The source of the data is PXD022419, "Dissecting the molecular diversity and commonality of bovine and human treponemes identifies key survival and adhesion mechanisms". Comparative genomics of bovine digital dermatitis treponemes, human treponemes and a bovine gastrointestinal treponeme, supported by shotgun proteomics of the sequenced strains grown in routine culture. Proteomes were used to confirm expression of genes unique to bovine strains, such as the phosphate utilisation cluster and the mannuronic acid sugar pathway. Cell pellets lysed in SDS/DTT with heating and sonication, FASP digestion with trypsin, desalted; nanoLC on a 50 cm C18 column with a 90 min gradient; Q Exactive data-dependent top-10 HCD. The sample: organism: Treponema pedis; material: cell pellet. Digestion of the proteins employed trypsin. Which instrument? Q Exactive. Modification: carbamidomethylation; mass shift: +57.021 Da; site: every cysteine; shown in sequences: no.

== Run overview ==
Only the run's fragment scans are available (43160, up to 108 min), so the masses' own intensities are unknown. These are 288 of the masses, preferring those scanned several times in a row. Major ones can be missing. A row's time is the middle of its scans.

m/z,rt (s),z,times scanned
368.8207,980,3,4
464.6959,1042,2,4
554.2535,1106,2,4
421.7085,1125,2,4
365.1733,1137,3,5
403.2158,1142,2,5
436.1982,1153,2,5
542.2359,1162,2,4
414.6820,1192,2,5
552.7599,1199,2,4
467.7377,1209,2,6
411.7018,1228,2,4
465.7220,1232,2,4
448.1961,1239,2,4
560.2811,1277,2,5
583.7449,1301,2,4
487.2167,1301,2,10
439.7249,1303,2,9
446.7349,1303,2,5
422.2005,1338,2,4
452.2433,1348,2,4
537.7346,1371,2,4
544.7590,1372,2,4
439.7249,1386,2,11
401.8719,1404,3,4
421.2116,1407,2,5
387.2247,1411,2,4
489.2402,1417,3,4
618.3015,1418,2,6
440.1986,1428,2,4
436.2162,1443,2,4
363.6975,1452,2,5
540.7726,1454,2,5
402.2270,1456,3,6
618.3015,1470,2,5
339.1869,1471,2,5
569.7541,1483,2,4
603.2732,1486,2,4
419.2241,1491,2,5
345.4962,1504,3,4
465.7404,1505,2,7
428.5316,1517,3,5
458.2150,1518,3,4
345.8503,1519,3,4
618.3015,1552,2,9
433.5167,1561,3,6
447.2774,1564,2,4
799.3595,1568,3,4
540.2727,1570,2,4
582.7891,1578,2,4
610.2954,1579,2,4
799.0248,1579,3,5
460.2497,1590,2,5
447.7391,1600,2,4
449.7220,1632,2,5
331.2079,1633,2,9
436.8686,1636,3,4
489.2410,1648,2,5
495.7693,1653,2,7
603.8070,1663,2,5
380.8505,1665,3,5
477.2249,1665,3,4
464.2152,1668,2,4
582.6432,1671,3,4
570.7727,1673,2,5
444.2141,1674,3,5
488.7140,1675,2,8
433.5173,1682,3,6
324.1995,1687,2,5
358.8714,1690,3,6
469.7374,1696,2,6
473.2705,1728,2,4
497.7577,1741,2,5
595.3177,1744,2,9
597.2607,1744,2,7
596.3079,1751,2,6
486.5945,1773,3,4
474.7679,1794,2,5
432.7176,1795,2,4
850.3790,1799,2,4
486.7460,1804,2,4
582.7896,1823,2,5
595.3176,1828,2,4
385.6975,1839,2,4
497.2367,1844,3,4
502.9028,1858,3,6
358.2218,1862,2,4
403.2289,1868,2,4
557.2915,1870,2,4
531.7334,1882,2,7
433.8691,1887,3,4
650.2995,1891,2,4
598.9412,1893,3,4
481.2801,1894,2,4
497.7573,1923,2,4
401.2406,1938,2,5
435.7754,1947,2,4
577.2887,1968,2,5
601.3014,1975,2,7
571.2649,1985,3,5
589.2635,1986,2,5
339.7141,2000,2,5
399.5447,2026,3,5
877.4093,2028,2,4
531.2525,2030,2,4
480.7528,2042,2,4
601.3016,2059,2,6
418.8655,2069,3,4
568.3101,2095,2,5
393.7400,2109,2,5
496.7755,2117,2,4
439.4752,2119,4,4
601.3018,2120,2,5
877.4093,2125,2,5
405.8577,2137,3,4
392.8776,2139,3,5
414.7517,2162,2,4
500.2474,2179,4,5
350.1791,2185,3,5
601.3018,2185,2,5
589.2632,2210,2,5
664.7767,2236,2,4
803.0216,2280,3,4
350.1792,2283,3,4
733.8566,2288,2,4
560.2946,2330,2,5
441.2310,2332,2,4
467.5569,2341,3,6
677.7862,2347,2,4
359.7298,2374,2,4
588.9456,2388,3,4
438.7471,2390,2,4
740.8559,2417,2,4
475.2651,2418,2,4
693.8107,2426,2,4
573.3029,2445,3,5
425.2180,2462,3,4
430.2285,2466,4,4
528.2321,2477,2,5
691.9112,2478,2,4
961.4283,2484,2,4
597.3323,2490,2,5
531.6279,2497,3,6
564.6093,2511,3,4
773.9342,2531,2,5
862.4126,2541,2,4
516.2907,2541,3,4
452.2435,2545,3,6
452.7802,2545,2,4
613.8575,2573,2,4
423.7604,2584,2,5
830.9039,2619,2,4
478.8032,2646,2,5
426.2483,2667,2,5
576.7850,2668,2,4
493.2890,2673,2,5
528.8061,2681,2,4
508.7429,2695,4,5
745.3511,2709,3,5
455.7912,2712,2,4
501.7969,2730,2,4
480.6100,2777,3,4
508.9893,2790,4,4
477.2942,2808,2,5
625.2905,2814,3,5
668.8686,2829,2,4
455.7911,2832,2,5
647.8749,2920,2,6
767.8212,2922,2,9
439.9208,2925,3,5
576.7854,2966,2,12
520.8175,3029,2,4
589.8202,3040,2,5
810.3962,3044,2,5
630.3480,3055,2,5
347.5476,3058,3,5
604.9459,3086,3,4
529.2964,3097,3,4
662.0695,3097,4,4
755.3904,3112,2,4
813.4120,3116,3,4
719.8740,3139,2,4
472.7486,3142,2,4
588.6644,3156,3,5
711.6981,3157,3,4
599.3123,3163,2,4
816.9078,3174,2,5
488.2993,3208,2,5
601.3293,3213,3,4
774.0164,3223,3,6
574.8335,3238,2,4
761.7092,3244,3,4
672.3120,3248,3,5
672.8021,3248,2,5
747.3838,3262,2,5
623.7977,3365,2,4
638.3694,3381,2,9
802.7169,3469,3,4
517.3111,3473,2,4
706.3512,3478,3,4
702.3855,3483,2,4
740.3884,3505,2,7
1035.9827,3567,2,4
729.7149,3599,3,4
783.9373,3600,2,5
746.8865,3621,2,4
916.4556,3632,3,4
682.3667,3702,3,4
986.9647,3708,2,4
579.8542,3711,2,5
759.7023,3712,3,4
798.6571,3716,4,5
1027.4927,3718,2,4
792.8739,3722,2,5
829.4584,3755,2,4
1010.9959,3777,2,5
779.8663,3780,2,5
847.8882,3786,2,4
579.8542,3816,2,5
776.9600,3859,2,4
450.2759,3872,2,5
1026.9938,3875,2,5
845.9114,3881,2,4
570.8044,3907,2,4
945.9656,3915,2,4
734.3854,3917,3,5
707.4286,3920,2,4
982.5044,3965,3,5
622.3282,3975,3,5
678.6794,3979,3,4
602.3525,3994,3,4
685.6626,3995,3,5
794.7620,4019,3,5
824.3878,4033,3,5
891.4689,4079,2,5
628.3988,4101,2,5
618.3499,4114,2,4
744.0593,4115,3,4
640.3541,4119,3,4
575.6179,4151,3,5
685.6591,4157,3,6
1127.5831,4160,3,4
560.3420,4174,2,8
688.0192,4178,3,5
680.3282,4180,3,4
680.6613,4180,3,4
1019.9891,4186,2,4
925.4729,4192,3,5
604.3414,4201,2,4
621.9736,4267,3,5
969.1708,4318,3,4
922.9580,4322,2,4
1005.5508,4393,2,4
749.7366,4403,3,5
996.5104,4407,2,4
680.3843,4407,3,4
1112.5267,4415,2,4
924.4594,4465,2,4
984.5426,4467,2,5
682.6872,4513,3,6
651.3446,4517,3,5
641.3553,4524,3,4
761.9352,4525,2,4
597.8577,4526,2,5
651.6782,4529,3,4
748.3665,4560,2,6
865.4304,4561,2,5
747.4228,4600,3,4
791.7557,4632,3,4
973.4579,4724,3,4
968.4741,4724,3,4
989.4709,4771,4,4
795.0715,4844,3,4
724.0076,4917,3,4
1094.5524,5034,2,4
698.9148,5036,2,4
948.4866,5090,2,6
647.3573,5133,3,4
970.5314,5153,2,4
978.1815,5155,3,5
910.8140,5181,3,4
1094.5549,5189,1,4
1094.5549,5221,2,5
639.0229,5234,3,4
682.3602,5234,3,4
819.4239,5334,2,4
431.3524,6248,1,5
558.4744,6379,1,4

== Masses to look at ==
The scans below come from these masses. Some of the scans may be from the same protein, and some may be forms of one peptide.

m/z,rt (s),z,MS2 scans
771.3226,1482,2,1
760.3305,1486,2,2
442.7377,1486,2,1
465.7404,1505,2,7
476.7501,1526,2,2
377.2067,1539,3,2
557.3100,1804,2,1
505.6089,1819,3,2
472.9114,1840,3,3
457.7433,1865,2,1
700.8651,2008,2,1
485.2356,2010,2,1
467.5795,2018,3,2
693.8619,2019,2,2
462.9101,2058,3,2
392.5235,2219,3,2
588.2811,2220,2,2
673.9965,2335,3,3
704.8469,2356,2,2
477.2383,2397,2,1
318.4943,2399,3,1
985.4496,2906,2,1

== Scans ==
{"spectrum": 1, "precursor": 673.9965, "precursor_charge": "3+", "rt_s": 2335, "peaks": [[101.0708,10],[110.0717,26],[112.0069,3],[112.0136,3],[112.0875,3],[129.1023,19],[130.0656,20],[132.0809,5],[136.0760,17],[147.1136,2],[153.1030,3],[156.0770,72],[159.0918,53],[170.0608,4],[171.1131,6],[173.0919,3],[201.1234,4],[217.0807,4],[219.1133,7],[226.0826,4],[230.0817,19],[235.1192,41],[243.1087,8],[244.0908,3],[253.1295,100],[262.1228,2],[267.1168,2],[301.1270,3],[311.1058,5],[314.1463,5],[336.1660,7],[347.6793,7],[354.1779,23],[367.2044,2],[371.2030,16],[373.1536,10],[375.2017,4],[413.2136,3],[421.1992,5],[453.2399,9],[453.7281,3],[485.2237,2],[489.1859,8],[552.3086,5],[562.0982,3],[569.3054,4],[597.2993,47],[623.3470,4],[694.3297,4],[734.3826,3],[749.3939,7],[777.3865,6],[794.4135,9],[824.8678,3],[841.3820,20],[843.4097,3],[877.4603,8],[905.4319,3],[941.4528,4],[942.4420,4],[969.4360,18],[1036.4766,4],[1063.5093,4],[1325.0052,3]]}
Marked peaks:
156.0770 → y1
253.1295 → y2
354.1779 → y3
453.2399 → y4
552.3086 → y5
623.3470 → y6
371.2030 → b3
597.2993 → b5
347.6793 → b6 2+
841.3820 → b7
421.1992 → b7 2+
969.4360 → b8
485.2237 → b8 2+
235.1192 → y2-H2O
336.1660 → y3-H2O
734.3826 → y7-NH3
367.2044 → y7-H2O 2+
777.3865 → b7-CH4SO
569.3054 → a5
941.4528 → a8
171.1131 → int. AV
201.1234 → int. VT
243.1087 → int. NQ
301.1270 → int. WN
314.1463 → int. NQA
373.1536 → int. PM(+15.99)Q
413.2136 → int. NQAV
101.0708 → immonium Q
110.0717 → immonium H
112.0875 → immonium R-NH3
159.0918 → immonium W
Best candidate: VDRPEPM(+15.99)QWNQAVVTPH, firm, 99%
Source protein: Serine/threonine protein kinase (HMPREF9195_01334, A0AA87NMB4, Treponema medium)

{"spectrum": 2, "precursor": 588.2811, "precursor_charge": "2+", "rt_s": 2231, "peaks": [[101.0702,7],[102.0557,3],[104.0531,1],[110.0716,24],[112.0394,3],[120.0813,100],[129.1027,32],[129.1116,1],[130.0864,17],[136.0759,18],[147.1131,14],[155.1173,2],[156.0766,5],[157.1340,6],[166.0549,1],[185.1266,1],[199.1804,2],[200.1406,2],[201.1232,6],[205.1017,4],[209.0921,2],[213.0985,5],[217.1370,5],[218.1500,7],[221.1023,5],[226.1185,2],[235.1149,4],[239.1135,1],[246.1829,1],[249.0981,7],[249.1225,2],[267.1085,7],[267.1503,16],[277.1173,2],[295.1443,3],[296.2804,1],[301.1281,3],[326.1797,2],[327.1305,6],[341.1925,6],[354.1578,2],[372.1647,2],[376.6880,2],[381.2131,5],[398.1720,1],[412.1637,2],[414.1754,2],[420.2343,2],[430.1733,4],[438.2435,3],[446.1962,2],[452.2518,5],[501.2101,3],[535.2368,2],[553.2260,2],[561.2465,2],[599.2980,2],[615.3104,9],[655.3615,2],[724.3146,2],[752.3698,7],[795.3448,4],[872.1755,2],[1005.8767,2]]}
Marked peaks:
147.1131 → y1
218.1500 → y2
381.2131 → y3
452.2518 → y4
615.3104 → y5
752.3698 → y6
376.6880 → y6 2+
295.1443 → b2
561.2465 → b4
724.3146 → b5
795.3448 → b6
398.1720 → b6 2+
129.1027 → y1-H2O
130.0864 → y1-NH3
200.1406 → y2-H2O
201.1232 → y2-NH3
267.1503 → a2
239.1135 → int. EH-CO
249.0981 → int. EH-H2O
249.1225 → int. FE-CO
267.1085 → int. EH
277.1173 → int. FE
301.1281 → int. HY
372.1647 → int. HYA
412.1637 → int. EHY-H2O
414.1754 → int. FEH
430.1733 → int. EHY
501.2101 → int. EHYA
102.0557 → immonium E
110.0716 → immonium H
120.0813 → immonium F
136.0759 → immonium Y
Best candidate: FFEHYAYAK, firm, 99%
Source protein: Serine/threonine protein kinase (HMPREF9195_01334, A0AA87NMB4, Treponema medium)

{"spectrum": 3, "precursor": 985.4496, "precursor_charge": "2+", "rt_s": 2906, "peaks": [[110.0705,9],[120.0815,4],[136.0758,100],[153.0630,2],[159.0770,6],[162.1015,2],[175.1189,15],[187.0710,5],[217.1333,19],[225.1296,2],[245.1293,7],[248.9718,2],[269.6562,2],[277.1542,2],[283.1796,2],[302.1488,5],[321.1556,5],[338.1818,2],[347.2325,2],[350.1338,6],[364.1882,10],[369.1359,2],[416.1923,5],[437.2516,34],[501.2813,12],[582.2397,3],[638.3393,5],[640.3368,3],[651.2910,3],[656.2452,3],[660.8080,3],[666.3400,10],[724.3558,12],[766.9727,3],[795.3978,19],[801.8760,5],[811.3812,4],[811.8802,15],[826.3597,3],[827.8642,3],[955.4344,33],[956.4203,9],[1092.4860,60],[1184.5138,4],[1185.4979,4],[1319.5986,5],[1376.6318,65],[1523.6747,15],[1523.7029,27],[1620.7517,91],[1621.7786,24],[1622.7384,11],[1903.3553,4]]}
Marked peaks:
175.1189 → y1
338.1818 → y2
437.2516 → y3
724.3558 → y6
795.3978 → y7
955.4344 → y8
1092.4860 → y9
1319.5986 → y12
1376.6318 → y13
1523.7029 → y14
1620.7517 → y15
187.0710 → b2
350.1338 → b3
321.1556 → y2-NH3
801.8760 → y15-H2O 2+
159.0770 → a2
217.1333 → int. PF-CO
245.1293 → int. PF
302.1488 → int. PFG
369.1359 → int. HCA
416.1923 → int. PFGGG
110.0705 → immonium H
120.0815 → immonium F
136.0758 → immonium Y
Best candidate: DAYPFGGGLHCATADVYR, firm, 99%
Source protein: Serine/threonine protein kinase (HMPREF9195_01334, A0AA87NMB4, Treponema medium)

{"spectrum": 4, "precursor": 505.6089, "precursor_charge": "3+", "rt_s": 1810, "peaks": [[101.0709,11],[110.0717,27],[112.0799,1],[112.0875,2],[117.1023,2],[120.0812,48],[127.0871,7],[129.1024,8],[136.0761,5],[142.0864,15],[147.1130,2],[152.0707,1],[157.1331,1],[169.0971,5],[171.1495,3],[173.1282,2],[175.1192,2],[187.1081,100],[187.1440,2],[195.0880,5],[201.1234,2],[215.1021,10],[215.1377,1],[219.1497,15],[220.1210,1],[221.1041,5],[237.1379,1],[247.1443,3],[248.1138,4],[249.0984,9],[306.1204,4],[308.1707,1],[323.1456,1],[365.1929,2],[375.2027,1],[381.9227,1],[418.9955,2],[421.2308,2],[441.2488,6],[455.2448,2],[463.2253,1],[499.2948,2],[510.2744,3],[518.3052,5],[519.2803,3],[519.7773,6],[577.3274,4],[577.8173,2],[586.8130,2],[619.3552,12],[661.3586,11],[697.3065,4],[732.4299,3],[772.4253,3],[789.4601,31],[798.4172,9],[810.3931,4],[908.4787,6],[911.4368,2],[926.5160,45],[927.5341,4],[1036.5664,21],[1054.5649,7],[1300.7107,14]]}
Marked peaks:
147.1130 → y1
518.3052 → y4
619.3552 → y5
732.4299 → y6
789.4601 → y7
926.5160 → y8
1054.5649 → y9
577.3274 → y10 2+
1300.7107 → y11
215.1021 → b2
129.1024 → y1-H2O
772.4253 → y7-NH3
455.2448 → y8-NH3 2+
1036.5664 → y9-H2O
519.2803 → y9-NH3 2+
187.1081 → a2
187.1440 → int. LT-CO
195.0880 → int. HG
215.1377 → int. LT
219.1497 → int. VF-CO
247.1443 → int. VF
308.1707 → int. HGL
323.1456 → int. QHG
365.1929 → int. VQH
375.2027 → int. FVQ
101.0709 → immonium Q
110.0717 → immonium H
112.0875 → immonium R-NH3
120.0812 → immonium F
Best candidate: DVFVQHGLTTNRK, firm, 99%
Source protein: Serine/threonine protein kinase (HMPREF9195_01334, A0AA87NMB4, Treponema medium)

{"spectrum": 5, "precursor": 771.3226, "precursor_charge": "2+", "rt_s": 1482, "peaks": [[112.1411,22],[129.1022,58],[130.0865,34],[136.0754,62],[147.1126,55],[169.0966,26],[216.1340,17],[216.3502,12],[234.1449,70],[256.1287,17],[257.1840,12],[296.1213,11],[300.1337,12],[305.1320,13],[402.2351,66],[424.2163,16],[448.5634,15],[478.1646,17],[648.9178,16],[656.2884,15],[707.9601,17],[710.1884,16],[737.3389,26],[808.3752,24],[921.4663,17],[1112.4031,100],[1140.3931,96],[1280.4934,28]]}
Marked peaks:
147.1126 → y1
234.1449 → y2
402.2351 → y4
737.3389 → y7
808.3752 → y8
921.4663 → y9
1140.3931 → b10
129.1022 → y1-H2O
130.0865 → y1-NH3
216.1340 → y2-H2O
1112.4031 → a10
169.0966 → int. AP
256.1287 → int. APS
Best candidate: ADNCCIAPSEPASK + a sodium ion in place of a proton (+21.982 Da) (site open), tentative, 40%
Source protein: Serine/threonine protein kinase (HMPREF9195_01334, A0AA87NMB4, Treponema medium), if the peptide is right

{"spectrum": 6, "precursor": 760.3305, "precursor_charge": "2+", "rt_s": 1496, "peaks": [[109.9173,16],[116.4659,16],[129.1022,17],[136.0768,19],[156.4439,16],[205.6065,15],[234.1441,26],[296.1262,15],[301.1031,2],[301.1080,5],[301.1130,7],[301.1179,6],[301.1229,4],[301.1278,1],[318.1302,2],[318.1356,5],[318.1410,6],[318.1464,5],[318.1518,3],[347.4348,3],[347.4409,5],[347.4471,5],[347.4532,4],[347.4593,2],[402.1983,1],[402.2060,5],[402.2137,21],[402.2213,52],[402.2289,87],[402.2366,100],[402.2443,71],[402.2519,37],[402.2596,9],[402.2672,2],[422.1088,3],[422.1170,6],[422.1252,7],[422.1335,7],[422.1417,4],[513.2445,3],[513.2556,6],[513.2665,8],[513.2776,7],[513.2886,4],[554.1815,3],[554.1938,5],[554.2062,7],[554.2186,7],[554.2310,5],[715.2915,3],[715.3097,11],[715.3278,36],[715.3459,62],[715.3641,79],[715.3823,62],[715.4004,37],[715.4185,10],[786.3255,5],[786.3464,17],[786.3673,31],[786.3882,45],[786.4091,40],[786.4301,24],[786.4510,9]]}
Marked peaks:
234.1441 → y2
402.2366 → y4
715.3641 → y7
786.4091 → y8
301.1130 → b3
129.1022 → y1-H2O
513.2665 → y5-H2O
Best candidate: ADNCCIAPSEPASK, good, 90%
Source protein: Serine/threonine protein kinase (HMPREF9195_01334, A0AA87NMB4, Treponema medium)

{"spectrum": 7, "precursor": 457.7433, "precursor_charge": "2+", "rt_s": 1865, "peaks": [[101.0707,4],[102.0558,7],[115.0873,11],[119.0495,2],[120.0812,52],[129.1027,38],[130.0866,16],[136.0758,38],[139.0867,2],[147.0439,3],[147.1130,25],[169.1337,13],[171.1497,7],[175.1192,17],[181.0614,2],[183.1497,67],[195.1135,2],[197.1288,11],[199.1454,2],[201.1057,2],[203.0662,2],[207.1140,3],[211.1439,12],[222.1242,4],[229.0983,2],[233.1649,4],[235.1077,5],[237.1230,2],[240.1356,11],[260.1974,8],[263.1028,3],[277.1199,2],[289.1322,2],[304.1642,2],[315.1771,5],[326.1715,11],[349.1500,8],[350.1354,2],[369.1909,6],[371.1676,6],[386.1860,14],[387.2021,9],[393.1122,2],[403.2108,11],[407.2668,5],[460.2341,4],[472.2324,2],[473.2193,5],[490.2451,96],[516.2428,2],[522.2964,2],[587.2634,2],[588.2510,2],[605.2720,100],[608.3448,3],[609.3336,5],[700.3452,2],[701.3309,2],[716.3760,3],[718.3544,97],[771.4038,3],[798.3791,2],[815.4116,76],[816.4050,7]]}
Marked peaks:
175.1192 → y1
403.2108 → y3
490.2451 → y4
605.2720 → y5
718.3544 → y6
815.4116 → y7
197.1288 → b2
289.1322 → y2-NH3
386.1860 → y3-NH3
472.2324 → y4-H2O
473.2193 → y4-NH3
587.2634 → y5-H2O
588.2510 → y5-NH3
700.3452 → y6-H2O
701.3309 → y6-NH3
798.3791 → y7-NH3
169.1337 → a2
183.1497 → int. PL-CO
203.0662 → int. DS
211.1439 → int. PL
326.1715 → int. PLD
Best candidate: VPLDSPMR, firm, 99%
Source protein: Serine/threonine protein kinase (HMPREF9195_01334, A0AA87NMB4, Treponema medium)

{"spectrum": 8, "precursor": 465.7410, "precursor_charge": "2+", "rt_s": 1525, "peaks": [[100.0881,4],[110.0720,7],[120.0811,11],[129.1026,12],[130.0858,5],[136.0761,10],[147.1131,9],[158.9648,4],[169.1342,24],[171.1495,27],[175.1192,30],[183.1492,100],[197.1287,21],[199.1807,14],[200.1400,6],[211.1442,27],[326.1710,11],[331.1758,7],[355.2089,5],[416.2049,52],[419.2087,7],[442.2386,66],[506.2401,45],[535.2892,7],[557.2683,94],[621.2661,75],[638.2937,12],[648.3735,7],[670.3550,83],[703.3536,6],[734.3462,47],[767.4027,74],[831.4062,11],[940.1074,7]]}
Compared with scan 7, the neutral mass is about 16.00 Da heavier. Recurring here: scan 7's b2 and y1. Shifted by that mass: scan 7's y3 to 419.2087, y4 to 506.2401, y5 to 621.2661, y6 to 734.3462, y7 to 831.4062.
Marked peaks:
175.1192 → y1
419.2087 → y3
506.2401 → y4
621.2661 → y5
734.3462 → y6
831.4062 → y7
416.2049 → y7 2+
197.1287 → b2
355.2089 → y3-CH4SO
442.2386 → y4-CH4SO
557.2683 → y5-CH4SO
670.3550 → y6-CH4SO
767.4027 → y7-CH4SO
169.1342 → a2
326.1710 → int. PLD
Best candidate: VPLDSPM(+15.99)R, firm, 99%
Source protein: Serine/threonine protein kinase (HMPREF9195_01334, A0AA87NMB4, Treponema medium)

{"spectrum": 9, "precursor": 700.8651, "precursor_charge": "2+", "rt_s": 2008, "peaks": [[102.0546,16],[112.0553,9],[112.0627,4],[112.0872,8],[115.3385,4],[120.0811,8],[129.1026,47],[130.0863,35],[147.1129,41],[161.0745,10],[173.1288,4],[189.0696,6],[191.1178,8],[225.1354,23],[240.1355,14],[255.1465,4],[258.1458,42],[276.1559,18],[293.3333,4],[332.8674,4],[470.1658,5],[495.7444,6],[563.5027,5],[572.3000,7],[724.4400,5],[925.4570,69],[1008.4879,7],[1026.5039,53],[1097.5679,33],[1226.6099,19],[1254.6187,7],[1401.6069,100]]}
Marked peaks:
147.1129 → y1
276.1559 → y2
189.0696 → b2
925.4570 → b9
1026.5039 → b10
1254.6187 → b12
129.1026 → y1-H2O
130.0863 → y1-NH3
258.1458 → y2-H2O
1008.4879 → b10-H2O
161.0745 → a2
102.0546 → immonium E
112.0872 → immonium R-NH3
Best candidate: GMTGPRPLDTVEK, good, 90%
Source protein: Serine/threonine protein kinase (HMPREF9195_01334, A0AA87NMB4, Treponema medium)

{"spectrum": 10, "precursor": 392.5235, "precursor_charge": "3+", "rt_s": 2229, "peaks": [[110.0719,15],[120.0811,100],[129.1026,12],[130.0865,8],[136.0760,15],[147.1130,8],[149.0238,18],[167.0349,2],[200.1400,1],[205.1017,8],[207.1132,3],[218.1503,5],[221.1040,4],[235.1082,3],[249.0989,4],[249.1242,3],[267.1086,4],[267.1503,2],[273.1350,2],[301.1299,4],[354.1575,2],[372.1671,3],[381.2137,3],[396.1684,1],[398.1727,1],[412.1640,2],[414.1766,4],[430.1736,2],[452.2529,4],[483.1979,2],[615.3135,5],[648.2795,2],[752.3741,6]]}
The same neutral mass as scan 2, at another charge and at about the same time. The peaks in common include scan 2's b6 2+, y1, y2, y3, y4, y5 and y6.
Marked peaks:
147.1130 → y1
218.1503 → y2
381.2137 → y3
452.2529 → y4
615.3135 → y5
752.3741 → y6
398.1727 → b6 2+
129.1026 → y1-H2O
130.0865 → y1-NH3
200.1400 → y2-H2O
267.1503 → a2
207.1132 → int. YA-CO
235.1082 → int. YA
249.0989 → int. EH-H2O
267.1086 → int. EH
273.1350 → int. HY-CO
301.1299 → int. HY
372.1671 → int. HYA
396.1684 → int. FEH-H2O
412.1640 → int. EHY-H2O
414.1766 → int. FEH
430.1736 → int. EHY
110.0719 → immonium H
120.0811 → immonium F
136.0760 → immonium Y
Best candidate: FFEHYAYAK, firm, 99%
Source protein: Serine/threonine protein kinase (HMPREF9195_01334, A0AA87NMB4, Treponema medium)

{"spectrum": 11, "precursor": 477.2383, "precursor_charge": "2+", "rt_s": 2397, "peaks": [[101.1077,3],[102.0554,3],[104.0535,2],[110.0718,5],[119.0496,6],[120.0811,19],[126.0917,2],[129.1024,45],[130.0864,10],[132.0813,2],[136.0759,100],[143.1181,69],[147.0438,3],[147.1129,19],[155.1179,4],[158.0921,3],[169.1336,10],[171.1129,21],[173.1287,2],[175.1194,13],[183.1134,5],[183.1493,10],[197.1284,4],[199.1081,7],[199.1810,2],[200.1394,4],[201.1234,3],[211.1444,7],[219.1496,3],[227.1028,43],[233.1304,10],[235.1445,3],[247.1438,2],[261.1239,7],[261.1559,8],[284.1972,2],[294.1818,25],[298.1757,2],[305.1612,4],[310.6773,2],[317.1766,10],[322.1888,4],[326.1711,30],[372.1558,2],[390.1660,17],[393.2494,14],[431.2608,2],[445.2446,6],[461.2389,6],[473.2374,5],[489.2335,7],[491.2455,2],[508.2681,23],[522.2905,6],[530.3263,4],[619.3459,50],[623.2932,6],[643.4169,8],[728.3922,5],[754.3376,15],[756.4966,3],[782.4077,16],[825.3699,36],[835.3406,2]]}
Marked peaks:
175.1194 → y1
322.1888 → y2
508.2681 → y3
623.2932 → y4
754.3376 → y5
825.3699 → y6
200.1394 → b2
158.0921 → y1-NH3
305.1612 → y2-NH3
491.2455 → y3-NH3
183.1134 → b2-NH3
101.1077 → a1
104.0535 → immonium M
120.0811 → immonium F
Best candidate: KAMDWFR, firm, 99%
Source protein: Serine/threonine protein kinase (HMPREF9195_01334, A0AA87NMB4, Treponema medium)

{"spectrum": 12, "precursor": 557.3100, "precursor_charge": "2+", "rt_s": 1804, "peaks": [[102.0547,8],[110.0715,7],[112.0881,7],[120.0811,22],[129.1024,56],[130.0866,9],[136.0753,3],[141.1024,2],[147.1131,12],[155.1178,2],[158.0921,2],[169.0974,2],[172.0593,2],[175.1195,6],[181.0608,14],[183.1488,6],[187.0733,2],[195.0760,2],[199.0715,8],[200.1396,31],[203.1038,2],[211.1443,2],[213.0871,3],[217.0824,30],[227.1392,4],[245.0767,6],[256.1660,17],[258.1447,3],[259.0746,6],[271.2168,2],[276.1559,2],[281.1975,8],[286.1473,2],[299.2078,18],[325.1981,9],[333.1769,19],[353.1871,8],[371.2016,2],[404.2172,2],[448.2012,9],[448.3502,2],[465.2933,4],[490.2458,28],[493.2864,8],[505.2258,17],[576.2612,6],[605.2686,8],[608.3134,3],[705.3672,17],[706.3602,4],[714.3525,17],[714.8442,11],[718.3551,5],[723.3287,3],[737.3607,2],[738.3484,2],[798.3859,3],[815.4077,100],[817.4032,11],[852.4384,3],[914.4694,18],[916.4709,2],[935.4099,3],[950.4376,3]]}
Against scan 7, this peptide measures about 199.13 Da heavier. Shared peaks include scan 7's y1, y4, y5, y6 and y7.
Marked peaks:
175.1195 → y1
490.2458 → y4
605.2686 → y5
718.3551 → y6
815.4077 → y7
914.4694 → y8
200.1396 → b2
299.2078 → b3
158.0921 → y1-NH3
798.3859 → y7-NH3
281.1975 → b3-H2O
271.2168 → a3
112.0881 → immonium R-NH3
Best candidate: AKVPLDSPMR, firm, 99%
Source protein: Serine/threonine protein kinase (HMPREF9195_01334, A0AA87NMB4, Treponema medium)

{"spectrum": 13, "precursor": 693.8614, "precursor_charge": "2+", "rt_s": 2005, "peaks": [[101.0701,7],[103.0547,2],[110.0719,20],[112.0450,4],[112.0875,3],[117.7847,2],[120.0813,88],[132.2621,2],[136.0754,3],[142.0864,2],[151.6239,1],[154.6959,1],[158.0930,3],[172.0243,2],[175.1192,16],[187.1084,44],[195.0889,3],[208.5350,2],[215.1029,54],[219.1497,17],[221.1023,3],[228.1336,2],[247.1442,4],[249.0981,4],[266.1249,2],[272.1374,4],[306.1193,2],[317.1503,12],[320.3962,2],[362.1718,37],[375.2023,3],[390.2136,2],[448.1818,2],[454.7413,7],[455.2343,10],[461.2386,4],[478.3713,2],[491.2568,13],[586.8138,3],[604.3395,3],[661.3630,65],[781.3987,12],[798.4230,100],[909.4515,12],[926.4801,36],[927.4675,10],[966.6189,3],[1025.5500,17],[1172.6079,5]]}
Against scan 4, this peptide measures about 128.10 Da lighter. The peaks in common include scan 4's b2. Moved by the same mass: that scan's y4 to 390.2136 (y3 here), y5 to 491.2568 (y4 here), y6 to 604.3395 (y5 here), y7 to 661.3630 (y6 here), y8 to 798.4230 (y7 here).
Marked peaks:
175.1192 → y1
390.2136 → y3
491.2568 → y4
604.3395 → y5
661.3630 → y6
798.4230 → y7
926.4801 → y8
1025.5500 → y9
1172.6079 → y10
586.8138 → y10 2+
215.1029 → b2
362.1718 → b3
461.2386 → b4
158.0930 → y1-NH3
272.1374 → y2-NH3
781.3987 → y7-NH3
909.4515 → y8-NH3
454.7413 → y8-H2O 2+
455.2343 → y8-NH3 2+
187.1084 → a2
195.0889 → int. HG
219.1497 → int. VF-CO
228.1336 → int. VQ
247.1442 → int. VF
266.1249 → int. QH
375.2023 → int. FVQ
101.0701 → immonium Q
110.0719 → immonium H
112.0875 → immonium R-NH3
120.0813 → immonium F
Best candidate: DVFVQHGLTTNR, firm, 99%
Source protein: Serine/threonine protein kinase (HMPREF9195_01334, A0AA87NMB4, Treponema medium)

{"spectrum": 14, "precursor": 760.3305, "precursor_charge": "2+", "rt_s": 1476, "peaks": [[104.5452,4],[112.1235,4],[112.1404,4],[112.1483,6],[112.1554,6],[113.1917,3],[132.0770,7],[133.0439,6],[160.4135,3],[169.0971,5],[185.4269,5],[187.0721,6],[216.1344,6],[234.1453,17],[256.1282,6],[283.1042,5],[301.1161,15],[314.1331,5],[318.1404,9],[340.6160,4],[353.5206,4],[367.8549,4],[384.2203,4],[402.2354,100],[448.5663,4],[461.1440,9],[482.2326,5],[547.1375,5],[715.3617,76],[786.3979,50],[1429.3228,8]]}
Same precursor as scan 6 and at about the same time. Recurring here: scan 6's b3, y2, y4, y7 and y8.
Marked peaks:
234.1453 → y2
402.2354 → y4
715.3617 → y7
786.3979 → y8
187.0721 → b2
301.1161 → b3
461.1440 → b4
216.1344 → y2-H2O
384.2203 → y4-H2O
283.1042 → b3-H2O
169.0971 → int. AP
256.1282 → int. APS
314.1331 → int. PSE
133.0439 → immonium C(cam)
Best candidate: ADNCCIAPSEPASK, firm, 99%
Source protein: Serine/threonine protein kinase (HMPREF9195_01334, A0AA87NMB4, Treponema medium)

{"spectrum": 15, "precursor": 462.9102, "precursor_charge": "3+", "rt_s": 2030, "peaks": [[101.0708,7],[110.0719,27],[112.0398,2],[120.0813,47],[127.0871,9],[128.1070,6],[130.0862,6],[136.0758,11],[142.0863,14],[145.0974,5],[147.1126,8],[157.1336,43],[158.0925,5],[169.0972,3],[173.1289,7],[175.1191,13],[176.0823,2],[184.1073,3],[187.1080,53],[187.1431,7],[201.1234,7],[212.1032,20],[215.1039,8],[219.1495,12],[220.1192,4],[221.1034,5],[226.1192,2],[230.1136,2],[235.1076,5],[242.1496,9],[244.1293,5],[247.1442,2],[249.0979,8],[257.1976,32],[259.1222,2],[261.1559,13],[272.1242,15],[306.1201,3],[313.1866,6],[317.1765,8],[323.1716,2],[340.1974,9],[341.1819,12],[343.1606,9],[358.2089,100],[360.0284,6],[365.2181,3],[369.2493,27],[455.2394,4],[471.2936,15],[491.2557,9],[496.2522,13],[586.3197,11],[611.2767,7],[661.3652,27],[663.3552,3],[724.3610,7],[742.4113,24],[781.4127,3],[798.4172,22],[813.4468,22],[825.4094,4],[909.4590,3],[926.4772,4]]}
Same neutral mass as scan 13, in a different charge state and at about the same time. Recurring here: that scan's b2, y1, y4, y6, y7 and y8.
Marked peaks:
175.1191 → y1
491.2557 → y4
661.3652 → y6
798.4172 → y7
926.4772 → y8
215.1039 → b2
158.0925 → y1-NH3
586.3197 → y5-H2O
909.4590 → y8-NH3
455.2394 → y8-NH3 2+
187.1080 → a2
101.0708 → immonium Q
110.0719 → immonium H
120.0813 → immonium F
Best candidate: DVFVQHGLTTNR, firm, 99%
Source protein: Serine/threonine protein kinase (HMPREF9195_01334, A0AA87NMB4, Treponema medium)
Likely interfering peptide: IAGVDLPNK/2 at m/z 463.77, with y1 147.1126, b3 242.1496, y2 261.1559, y3 358.2089, y4 471.2936, y7 742.4113, y8 813.4468

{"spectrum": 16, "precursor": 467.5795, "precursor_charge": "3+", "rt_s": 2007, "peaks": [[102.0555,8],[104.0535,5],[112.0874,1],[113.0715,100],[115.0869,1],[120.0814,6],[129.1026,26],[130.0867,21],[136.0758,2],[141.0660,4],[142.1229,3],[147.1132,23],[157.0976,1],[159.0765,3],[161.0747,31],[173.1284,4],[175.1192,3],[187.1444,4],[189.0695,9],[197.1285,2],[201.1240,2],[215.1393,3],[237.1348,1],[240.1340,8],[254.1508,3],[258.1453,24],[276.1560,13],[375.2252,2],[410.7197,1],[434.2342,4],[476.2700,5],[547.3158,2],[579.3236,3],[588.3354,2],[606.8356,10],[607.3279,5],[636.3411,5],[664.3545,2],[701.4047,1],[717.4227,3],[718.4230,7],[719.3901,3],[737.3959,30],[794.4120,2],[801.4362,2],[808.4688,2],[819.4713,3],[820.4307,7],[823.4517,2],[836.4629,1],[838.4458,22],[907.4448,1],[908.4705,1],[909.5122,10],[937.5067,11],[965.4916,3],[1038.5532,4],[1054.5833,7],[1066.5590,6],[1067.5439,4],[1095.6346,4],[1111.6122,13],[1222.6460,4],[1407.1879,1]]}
Same neutral mass as scan 9, in a different charge state and at about the same time. Recurring here: that scan's b2, y1 and y2.
Marked peaks:
147.1132 → y1
276.1560 → y2
375.2252 → y3
476.2700 → y4
801.4362 → y7
1054.5833 → y9
1111.6122 → y10
606.8356 → y11 2+
189.0695 → b2
129.1026 → y1-H2O
130.0867 → y1-NH3
258.1453 → y2-H2O
907.4448 → b9-H2O
161.0747 → a2
579.3236 → int. PRPLD
102.0555 → immonium E
104.0535 → immonium M
112.0874 → immonium R-NH3
Best candidate: GMTGPRPLDTVEK, firm, 99%
Source protein: Serine/threonine protein kinase (HMPREF9195_01334, A0AA87NMB4, Treponema medium)

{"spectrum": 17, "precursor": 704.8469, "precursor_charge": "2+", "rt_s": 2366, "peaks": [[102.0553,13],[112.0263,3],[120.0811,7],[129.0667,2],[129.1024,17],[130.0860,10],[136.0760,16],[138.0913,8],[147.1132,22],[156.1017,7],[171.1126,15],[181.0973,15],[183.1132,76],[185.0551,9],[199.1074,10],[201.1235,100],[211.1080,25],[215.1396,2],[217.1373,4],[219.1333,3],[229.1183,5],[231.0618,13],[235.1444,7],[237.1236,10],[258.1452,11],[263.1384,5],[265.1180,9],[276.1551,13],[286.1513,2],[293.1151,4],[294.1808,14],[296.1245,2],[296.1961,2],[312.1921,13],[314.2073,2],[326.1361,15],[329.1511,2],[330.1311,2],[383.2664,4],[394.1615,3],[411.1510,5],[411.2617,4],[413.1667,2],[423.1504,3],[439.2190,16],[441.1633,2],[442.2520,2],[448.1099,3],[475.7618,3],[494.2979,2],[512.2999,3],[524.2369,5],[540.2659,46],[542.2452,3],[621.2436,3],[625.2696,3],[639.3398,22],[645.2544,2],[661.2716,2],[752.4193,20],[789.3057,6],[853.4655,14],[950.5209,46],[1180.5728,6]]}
Marked peaks:
147.1132 → y1
276.1551 → y2
439.2190 → y3
540.2659 → y4
639.3398 → y5
752.4193 → y6
853.4655 → y7
950.5209 → y8
475.7618 → y8 2+
1180.5728 → y10
229.1183 → b2
129.1024 → y1-H2O
130.0860 → y1-NH3
258.1452 → y2-H2O
211.1080 → b2-H2O
326.1361 → b3-H2O
441.1633 → b4-H2O
102.0553 → a1
201.1235 → a2
171.1126 → int. PT-CO
181.0973 → int. PT-H2O
199.1074 → int. PT
215.1396 → int. TL
231.0618 → int. DD
237.1236 → int. TY-CO
265.1180 → int. TY
293.1151 → int. YE
294.1808 → int. PTL-H2O
296.1961 → int. TLV-H2O
312.1921 → int. PTL
314.2073 → int. TLV
330.1311 → int. VDD
394.1615 → int. TYE
411.2617 → int. PTLV
136.0760 → immonium Y
Best candidate: EVDDPTLVTYEK, firm, 99%
Source protein: Serine/threonine protein kinase (HMPREF9195_01334, A0AA87NMB4, Treponema medium)

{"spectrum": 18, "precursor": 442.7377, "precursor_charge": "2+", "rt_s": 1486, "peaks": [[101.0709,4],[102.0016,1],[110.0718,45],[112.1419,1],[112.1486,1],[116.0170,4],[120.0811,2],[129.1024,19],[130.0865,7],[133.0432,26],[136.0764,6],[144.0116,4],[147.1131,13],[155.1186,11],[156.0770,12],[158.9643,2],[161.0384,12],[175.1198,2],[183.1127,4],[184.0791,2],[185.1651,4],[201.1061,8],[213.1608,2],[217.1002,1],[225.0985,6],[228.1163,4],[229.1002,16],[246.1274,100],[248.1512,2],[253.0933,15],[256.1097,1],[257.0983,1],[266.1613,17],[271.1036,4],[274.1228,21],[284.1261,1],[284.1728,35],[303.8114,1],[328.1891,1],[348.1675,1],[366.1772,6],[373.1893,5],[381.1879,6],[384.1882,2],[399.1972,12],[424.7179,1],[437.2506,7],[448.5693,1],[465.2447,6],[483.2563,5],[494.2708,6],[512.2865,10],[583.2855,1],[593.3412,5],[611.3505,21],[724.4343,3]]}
Marked peaks:
147.1131 → y1
284.1728 → y2
399.1972 → y3
512.2865 → y4
611.3505 → y5
724.4343 → y6
274.1228 → b2
373.1893 → b3
129.1024 → y1-H2O
130.0865 → y1-NH3
266.1613 → y2-H2O
381.1879 → y3-H2O
494.2708 → y4-H2O
593.3412 → y5-H2O
256.1097 → b2-H2O
583.2855 → b5-H2O
133.0432 → a1
246.1274 → a2
185.1651 → int. LV-CO
213.1608 → int. LV
225.0985 → int. DH-CO
253.0933 → int. DH
328.1891 → int. VLD
366.1772 → int. LDH
465.2447 → int. VLDH
110.0718 → immonium H
Best candidate: CLVLDHK, firm, 99%
Source protein: Serine/threonine protein kinase (HMPREF9195_01334, A0AA87NMB4, Treponema medium)

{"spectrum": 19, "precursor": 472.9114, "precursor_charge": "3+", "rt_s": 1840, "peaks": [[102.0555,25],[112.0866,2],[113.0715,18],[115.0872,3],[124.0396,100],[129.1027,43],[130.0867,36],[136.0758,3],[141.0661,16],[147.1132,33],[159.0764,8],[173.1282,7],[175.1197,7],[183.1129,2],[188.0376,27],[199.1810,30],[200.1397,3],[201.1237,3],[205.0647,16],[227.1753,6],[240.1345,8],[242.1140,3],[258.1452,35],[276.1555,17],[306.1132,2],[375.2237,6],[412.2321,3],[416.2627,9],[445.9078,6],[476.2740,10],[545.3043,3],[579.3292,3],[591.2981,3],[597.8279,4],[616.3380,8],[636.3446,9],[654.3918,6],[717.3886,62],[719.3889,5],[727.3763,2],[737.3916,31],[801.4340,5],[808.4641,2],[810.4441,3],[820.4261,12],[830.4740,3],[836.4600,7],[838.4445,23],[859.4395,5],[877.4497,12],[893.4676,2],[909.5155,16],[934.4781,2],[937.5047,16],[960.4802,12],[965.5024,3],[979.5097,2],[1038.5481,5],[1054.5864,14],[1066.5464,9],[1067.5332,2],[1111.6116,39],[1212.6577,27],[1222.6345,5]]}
Against scan 16, the neutral mass is about 16.00 Da heavier. Recurring here: that scan's y1, y2, y3, y4, y7, y9 and y10. Shifted by that mass: scan 16's b2 to 205.0647.
Marked peaks:
147.1132 → y1
276.1555 → y2
375.2237 → y3
476.2740 → y4
591.2981 → y5
801.4340 → y7
1054.5864 → y9
1111.6116 → y10
1212.6577 → y11
205.0647 → b2
306.1132 → b3
129.1027 → y1-H2O
130.0867 → y1-NH3
258.1452 → y2-H2O
597.8279 → y11-H2O 2+
141.0661 → b2-CH4SO
242.1140 → b3-CH4SO
877.4497 → b9-CH4SO
412.2321 → int. TGPR
579.3292 → int. PRPLD
102.0555 → immonium E
112.0866 → immonium R-NH3
Best candidate: GM(+15.99)TGPRPLDTVEK, firm, 99%
Source protein: Serine/threonine protein kinase (HMPREF9195_01334, A0AA87NMB4, Treponema medium)
Likely interfering peptide: IITAEAGIR/2 at m/z 472.28, with y1 175.1197, b2 227.1753, y4 416.2627, y5 545.3043, y6 616.3380, y7 717.3886, y8 830.4740

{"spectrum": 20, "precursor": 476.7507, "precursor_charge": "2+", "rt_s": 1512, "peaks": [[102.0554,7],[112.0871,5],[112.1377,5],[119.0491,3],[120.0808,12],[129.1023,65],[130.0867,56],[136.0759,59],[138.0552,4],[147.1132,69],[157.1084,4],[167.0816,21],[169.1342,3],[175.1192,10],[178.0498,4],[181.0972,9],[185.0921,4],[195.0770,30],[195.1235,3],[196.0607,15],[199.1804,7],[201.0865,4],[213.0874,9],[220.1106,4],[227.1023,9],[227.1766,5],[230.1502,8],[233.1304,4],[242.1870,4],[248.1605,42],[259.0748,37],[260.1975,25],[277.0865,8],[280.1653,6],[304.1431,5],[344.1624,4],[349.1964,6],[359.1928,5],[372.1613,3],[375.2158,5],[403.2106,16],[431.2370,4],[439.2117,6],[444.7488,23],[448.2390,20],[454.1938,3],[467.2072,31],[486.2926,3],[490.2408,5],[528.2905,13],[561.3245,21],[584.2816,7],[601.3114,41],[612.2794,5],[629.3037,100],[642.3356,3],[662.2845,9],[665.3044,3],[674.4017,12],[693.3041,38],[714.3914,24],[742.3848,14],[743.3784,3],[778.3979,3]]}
Marked peaks:
147.1132 → y1
260.1975 → y2
486.2926 → y4
304.1431 → b2
467.2072 → b3
693.3041 → b5
129.1023 → y1-H2O
130.0867 → y1-NH3
242.1870 → y2-H2O
403.2106 → b3-CH4SO
629.3037 → b5-CH4SO
742.3848 → b6-CH4SO
439.2117 → a3
665.3044 → a5
444.7488 → prec-CH4SO 2+
102.0554 → immonium E
112.0871 → immonium R-NH3
136.0759 → immonium Y
Best candidate: RM(+15.99)YPELK, good, 95%
Source protein: Serine/threonine protein kinase (HMPREF9195_01334, A0AA87NMB4, Treponema medium)

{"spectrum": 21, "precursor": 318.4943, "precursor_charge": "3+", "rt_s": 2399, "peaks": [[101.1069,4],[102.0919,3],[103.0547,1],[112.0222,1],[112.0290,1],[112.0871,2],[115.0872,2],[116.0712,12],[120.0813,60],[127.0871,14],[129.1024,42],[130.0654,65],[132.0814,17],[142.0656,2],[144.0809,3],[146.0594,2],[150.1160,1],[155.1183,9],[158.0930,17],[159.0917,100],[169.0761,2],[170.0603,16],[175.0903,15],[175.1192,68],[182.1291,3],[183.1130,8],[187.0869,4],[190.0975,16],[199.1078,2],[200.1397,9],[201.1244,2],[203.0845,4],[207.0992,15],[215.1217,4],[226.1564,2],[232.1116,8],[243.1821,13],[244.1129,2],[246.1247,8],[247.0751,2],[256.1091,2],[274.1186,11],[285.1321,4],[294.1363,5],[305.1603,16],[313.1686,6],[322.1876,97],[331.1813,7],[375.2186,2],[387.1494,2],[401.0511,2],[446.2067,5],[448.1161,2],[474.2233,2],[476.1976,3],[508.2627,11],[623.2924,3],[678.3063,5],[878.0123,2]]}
Same neutral mass as scan 11, in a different charge state and at about the same time. Recurring here: that scan's b2, y1, y2, y3 and y4.
Marked peaks:
175.1192 → y1
322.1876 → y2
508.2627 → y3
623.2924 → y4
200.1397 → b2
331.1813 → b3
446.2067 → b4
158.0930 → y1-NH3
305.1603 → y2-NH3
246.1247 → y3-NH3 2+
182.1291 → b2-H2O
183.1130 → b2-NH3
313.1686 → b3-H2O
101.1069 → a1
175.0903 → int. AM-CO
203.0845 → int. AM
247.0751 → int. MD
112.0871 → immonium R-NH3
120.0813 → immonium F
159.0917 → immonium W
Best candidate: KAMDWFR, firm, 99%
Source protein: Serine/threonine protein kinase (HMPREF9195_01334, A0AA87NMB4, Treponema medium)

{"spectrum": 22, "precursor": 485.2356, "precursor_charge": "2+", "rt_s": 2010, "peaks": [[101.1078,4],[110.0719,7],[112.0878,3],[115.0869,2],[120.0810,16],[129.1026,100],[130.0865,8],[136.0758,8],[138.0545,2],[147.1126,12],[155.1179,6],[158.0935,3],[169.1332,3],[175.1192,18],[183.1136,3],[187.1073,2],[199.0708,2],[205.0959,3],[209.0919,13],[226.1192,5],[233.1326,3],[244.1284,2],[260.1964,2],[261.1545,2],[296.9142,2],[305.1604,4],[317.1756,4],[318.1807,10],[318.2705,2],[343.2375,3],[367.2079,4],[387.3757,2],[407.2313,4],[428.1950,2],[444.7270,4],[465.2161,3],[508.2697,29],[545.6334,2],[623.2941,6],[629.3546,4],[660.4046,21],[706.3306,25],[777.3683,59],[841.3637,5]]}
Against scan 11, this peptide measures about 15.99 Da heavier. Shared peaks include scan 11's y1, y3 and y4. Shifted by that mass: scan 11's y6 to 841.3637.
Marked peaks:
175.1192 → y1
508.2697 → y3
623.2941 → y4
841.3637 → y6
158.0935 → y1-NH3
305.1604 → y2-NH3
706.3306 → y5-CH4SO
777.3683 → y6-CH4SO
183.1136 → b2-NH3
101.1078 → a1
112.0878 → immonium R-NH3
120.0810 → immonium F
Best candidate: KAM(+15.99)DWFR, firm, 99%
Source protein: Serine/threonine protein kinase (HMPREF9195_01334, A0AA87NMB4, Treponema medium)

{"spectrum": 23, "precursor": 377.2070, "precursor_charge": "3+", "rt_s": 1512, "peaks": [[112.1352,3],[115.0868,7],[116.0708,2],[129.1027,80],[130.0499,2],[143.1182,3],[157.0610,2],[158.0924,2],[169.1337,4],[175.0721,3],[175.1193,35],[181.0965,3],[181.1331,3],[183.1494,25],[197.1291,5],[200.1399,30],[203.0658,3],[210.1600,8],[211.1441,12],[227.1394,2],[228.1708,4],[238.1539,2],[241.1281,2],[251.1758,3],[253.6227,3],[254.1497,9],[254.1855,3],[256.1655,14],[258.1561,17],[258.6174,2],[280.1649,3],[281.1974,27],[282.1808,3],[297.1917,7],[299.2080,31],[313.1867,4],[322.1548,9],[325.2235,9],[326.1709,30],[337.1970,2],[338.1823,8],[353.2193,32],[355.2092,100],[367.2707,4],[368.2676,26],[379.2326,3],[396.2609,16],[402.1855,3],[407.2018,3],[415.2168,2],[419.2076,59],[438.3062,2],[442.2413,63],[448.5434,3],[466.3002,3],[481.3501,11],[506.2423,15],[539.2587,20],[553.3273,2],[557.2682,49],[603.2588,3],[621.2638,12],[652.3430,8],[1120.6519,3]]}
Against scan 12, the neutral mass is about 15.99 Da heavier. Shared peaks include that scan's b2, b3 and y1. Moved by the same mass: that scan's y4 to 506.2423, y5 to 621.2638.
Marked peaks:
175.1193 → y1
322.1548 → y2
419.2076 → y3
506.2423 → y4
253.6227 → y4 2+
621.2638 → y5
200.1399 → b2
299.2080 → b3
396.2609 → b4
158.0924 → y1-NH3
258.1561 → y2-CH4SO
355.2092 → y3-CH4SO
402.1855 → y3-NH3
442.2413 → y4-CH4SO
557.2682 → y5-CH4SO
603.2588 → y5-H2O
407.2018 → y7-H2O 2+
281.1974 → b3-H2O
282.1808 → b3-NH3
379.2326 → b4-NH3
368.2676 → a4
325.2235 → int. KVP
326.1709 → int. PLD
438.3062 → int. KVPL
Best candidate: AKVPLDSPM(+15.99)R, firm, 99%
Source protein: Serine/threonine protein kinase (HMPREF9195_01334, A0AA87NMB4, Treponema medium)

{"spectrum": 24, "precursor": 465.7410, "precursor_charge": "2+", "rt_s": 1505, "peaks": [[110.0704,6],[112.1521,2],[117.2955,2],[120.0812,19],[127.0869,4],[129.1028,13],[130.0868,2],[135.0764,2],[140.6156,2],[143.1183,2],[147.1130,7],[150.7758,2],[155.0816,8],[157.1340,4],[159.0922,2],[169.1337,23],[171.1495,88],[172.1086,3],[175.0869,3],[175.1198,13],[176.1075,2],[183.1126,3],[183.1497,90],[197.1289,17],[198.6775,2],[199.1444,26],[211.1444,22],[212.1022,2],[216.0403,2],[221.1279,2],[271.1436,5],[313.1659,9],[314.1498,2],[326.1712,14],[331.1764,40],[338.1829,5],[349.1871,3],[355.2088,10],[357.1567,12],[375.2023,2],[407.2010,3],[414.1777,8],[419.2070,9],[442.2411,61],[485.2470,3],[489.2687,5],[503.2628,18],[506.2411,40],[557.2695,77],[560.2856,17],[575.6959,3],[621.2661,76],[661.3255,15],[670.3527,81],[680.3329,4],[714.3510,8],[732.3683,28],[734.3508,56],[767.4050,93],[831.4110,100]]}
The same precursor as scan 8 and at about the same time. The peaks in common include that scan's b2, y1, y3, y4, y5, y6 and y7.
Marked peaks:
175.1198 → y1
419.2070 → y3
506.2411 → y4
621.2661 → y5
734.3508 → y6
831.4110 → y7
197.1289 → b2
355.2088 → y3-CH4SO
442.2411 → y4-CH4SO
557.2695 → y5-CH4SO
670.3527 → y6-CH4SO
767.4050 → y7-CH4SO
407.2010 → y7-H2O 2+
169.1337 → a2
326.1712 → int. PLD
Best candidate: VPLDSPM(+15.99)R, firm, 99%
Source protein: Serine/threonine protein kinase (HMPREF9195_01334, A0AA87NMB4, Treponema medium)

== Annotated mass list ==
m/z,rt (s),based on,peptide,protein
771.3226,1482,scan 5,"ADNCCIAPSEPASK and a sodium ion in place of a proton (+21.982 Da), position not fixed by the fragments (only a guess)","Serine/threonine protein kinase (A0AA87NMB4), if the peptide is right"
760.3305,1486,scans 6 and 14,ADNCCIAPSEPASK,Serine/threonine protein kinase (A0AA87NMB4)
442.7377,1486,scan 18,CLVLDHK,Serine/threonine protein kinase (A0AA87NMB4)
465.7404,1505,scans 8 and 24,VPLDSPM(+15.99)R,Serine/threonine protein kinase (A0AA87NMB4)
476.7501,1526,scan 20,RM(+15.99)YPELK,Serine/threonine protein kinase (A0AA87NMB4)
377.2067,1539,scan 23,AKVPLDSPM(+15.99)R,Serine/threonine protein kinase (A0AA87NMB4)
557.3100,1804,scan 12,AKVPLDSPMR,Serine/threonine protein kinase (A0AA87NMB4)
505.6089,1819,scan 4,DVFVQHGLTTNRK,Serine/threonine protein kinase (A0AA87NMB4)
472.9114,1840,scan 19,GM(+15.99)TGPRPLDTVEK,Serine/threonine protein kinase (A0AA87NMB4)
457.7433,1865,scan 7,VPLDSPMR,Serine/threonine protein kinase (A0AA87NMB4)
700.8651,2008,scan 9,GMTGPRPLDTVEK,Serine/threonine protein kinase (A0AA87NMB4)
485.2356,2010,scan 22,KAM(+15.99)DWFR,Serine/threonine protein kinase (A0AA87NMB4)
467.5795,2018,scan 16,GMTGPRPLDTVEK,Serine/threonine protein kinase (A0AA87NMB4)
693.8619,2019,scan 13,DVFVQHGLTTNR,Serine/threonine protein kinase (A0AA87NMB4)
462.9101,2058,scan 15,DVFVQHGLTTNR,Serine/threonine protein kinase (A0AA87NMB4)
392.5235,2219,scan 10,FFEHYAYAK,Serine/threonine protein kinase (A0AA87NMB4)
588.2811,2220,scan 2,FFEHYAYAK,Serine/threonine protein kinase (A0AA87NMB4)
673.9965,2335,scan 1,VDRPEPM(+15.99)QWNQAVVTPH,Serine/threonine protein kinase (A0AA87NMB4)
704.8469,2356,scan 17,EVDDPTLVTYEK,Serine/threonine protein kinase (A0AA87NMB4)
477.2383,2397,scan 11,KAMDWFR,Serine/threonine protein kinase (A0AA87NMB4)
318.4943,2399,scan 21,KAMDWFR,Serine/threonine protein kinase (A0AA87NMB4)
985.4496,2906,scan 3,DAYPFGGGLHCATADVYR,Serine/threonine protein kinase (A0AA87NMB4)

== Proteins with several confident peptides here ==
- Scans 1, 2, 3, 4, 6, 7, 8, 9, 10, 11, 12, 13, 14, 15, 16, 17, 18, 19, 20, 21, 22, 23 and 24: 13 peptides of Serine/threonine protein kinase (HMPREF9195_01334, A0AA87NMB4, Treponema medium). These scans cover residues 21-57, 76-92, 126-134, 204-229, 304-310, 339-356 and 367-378 of its 381 residues. Scan 5 may belong here too.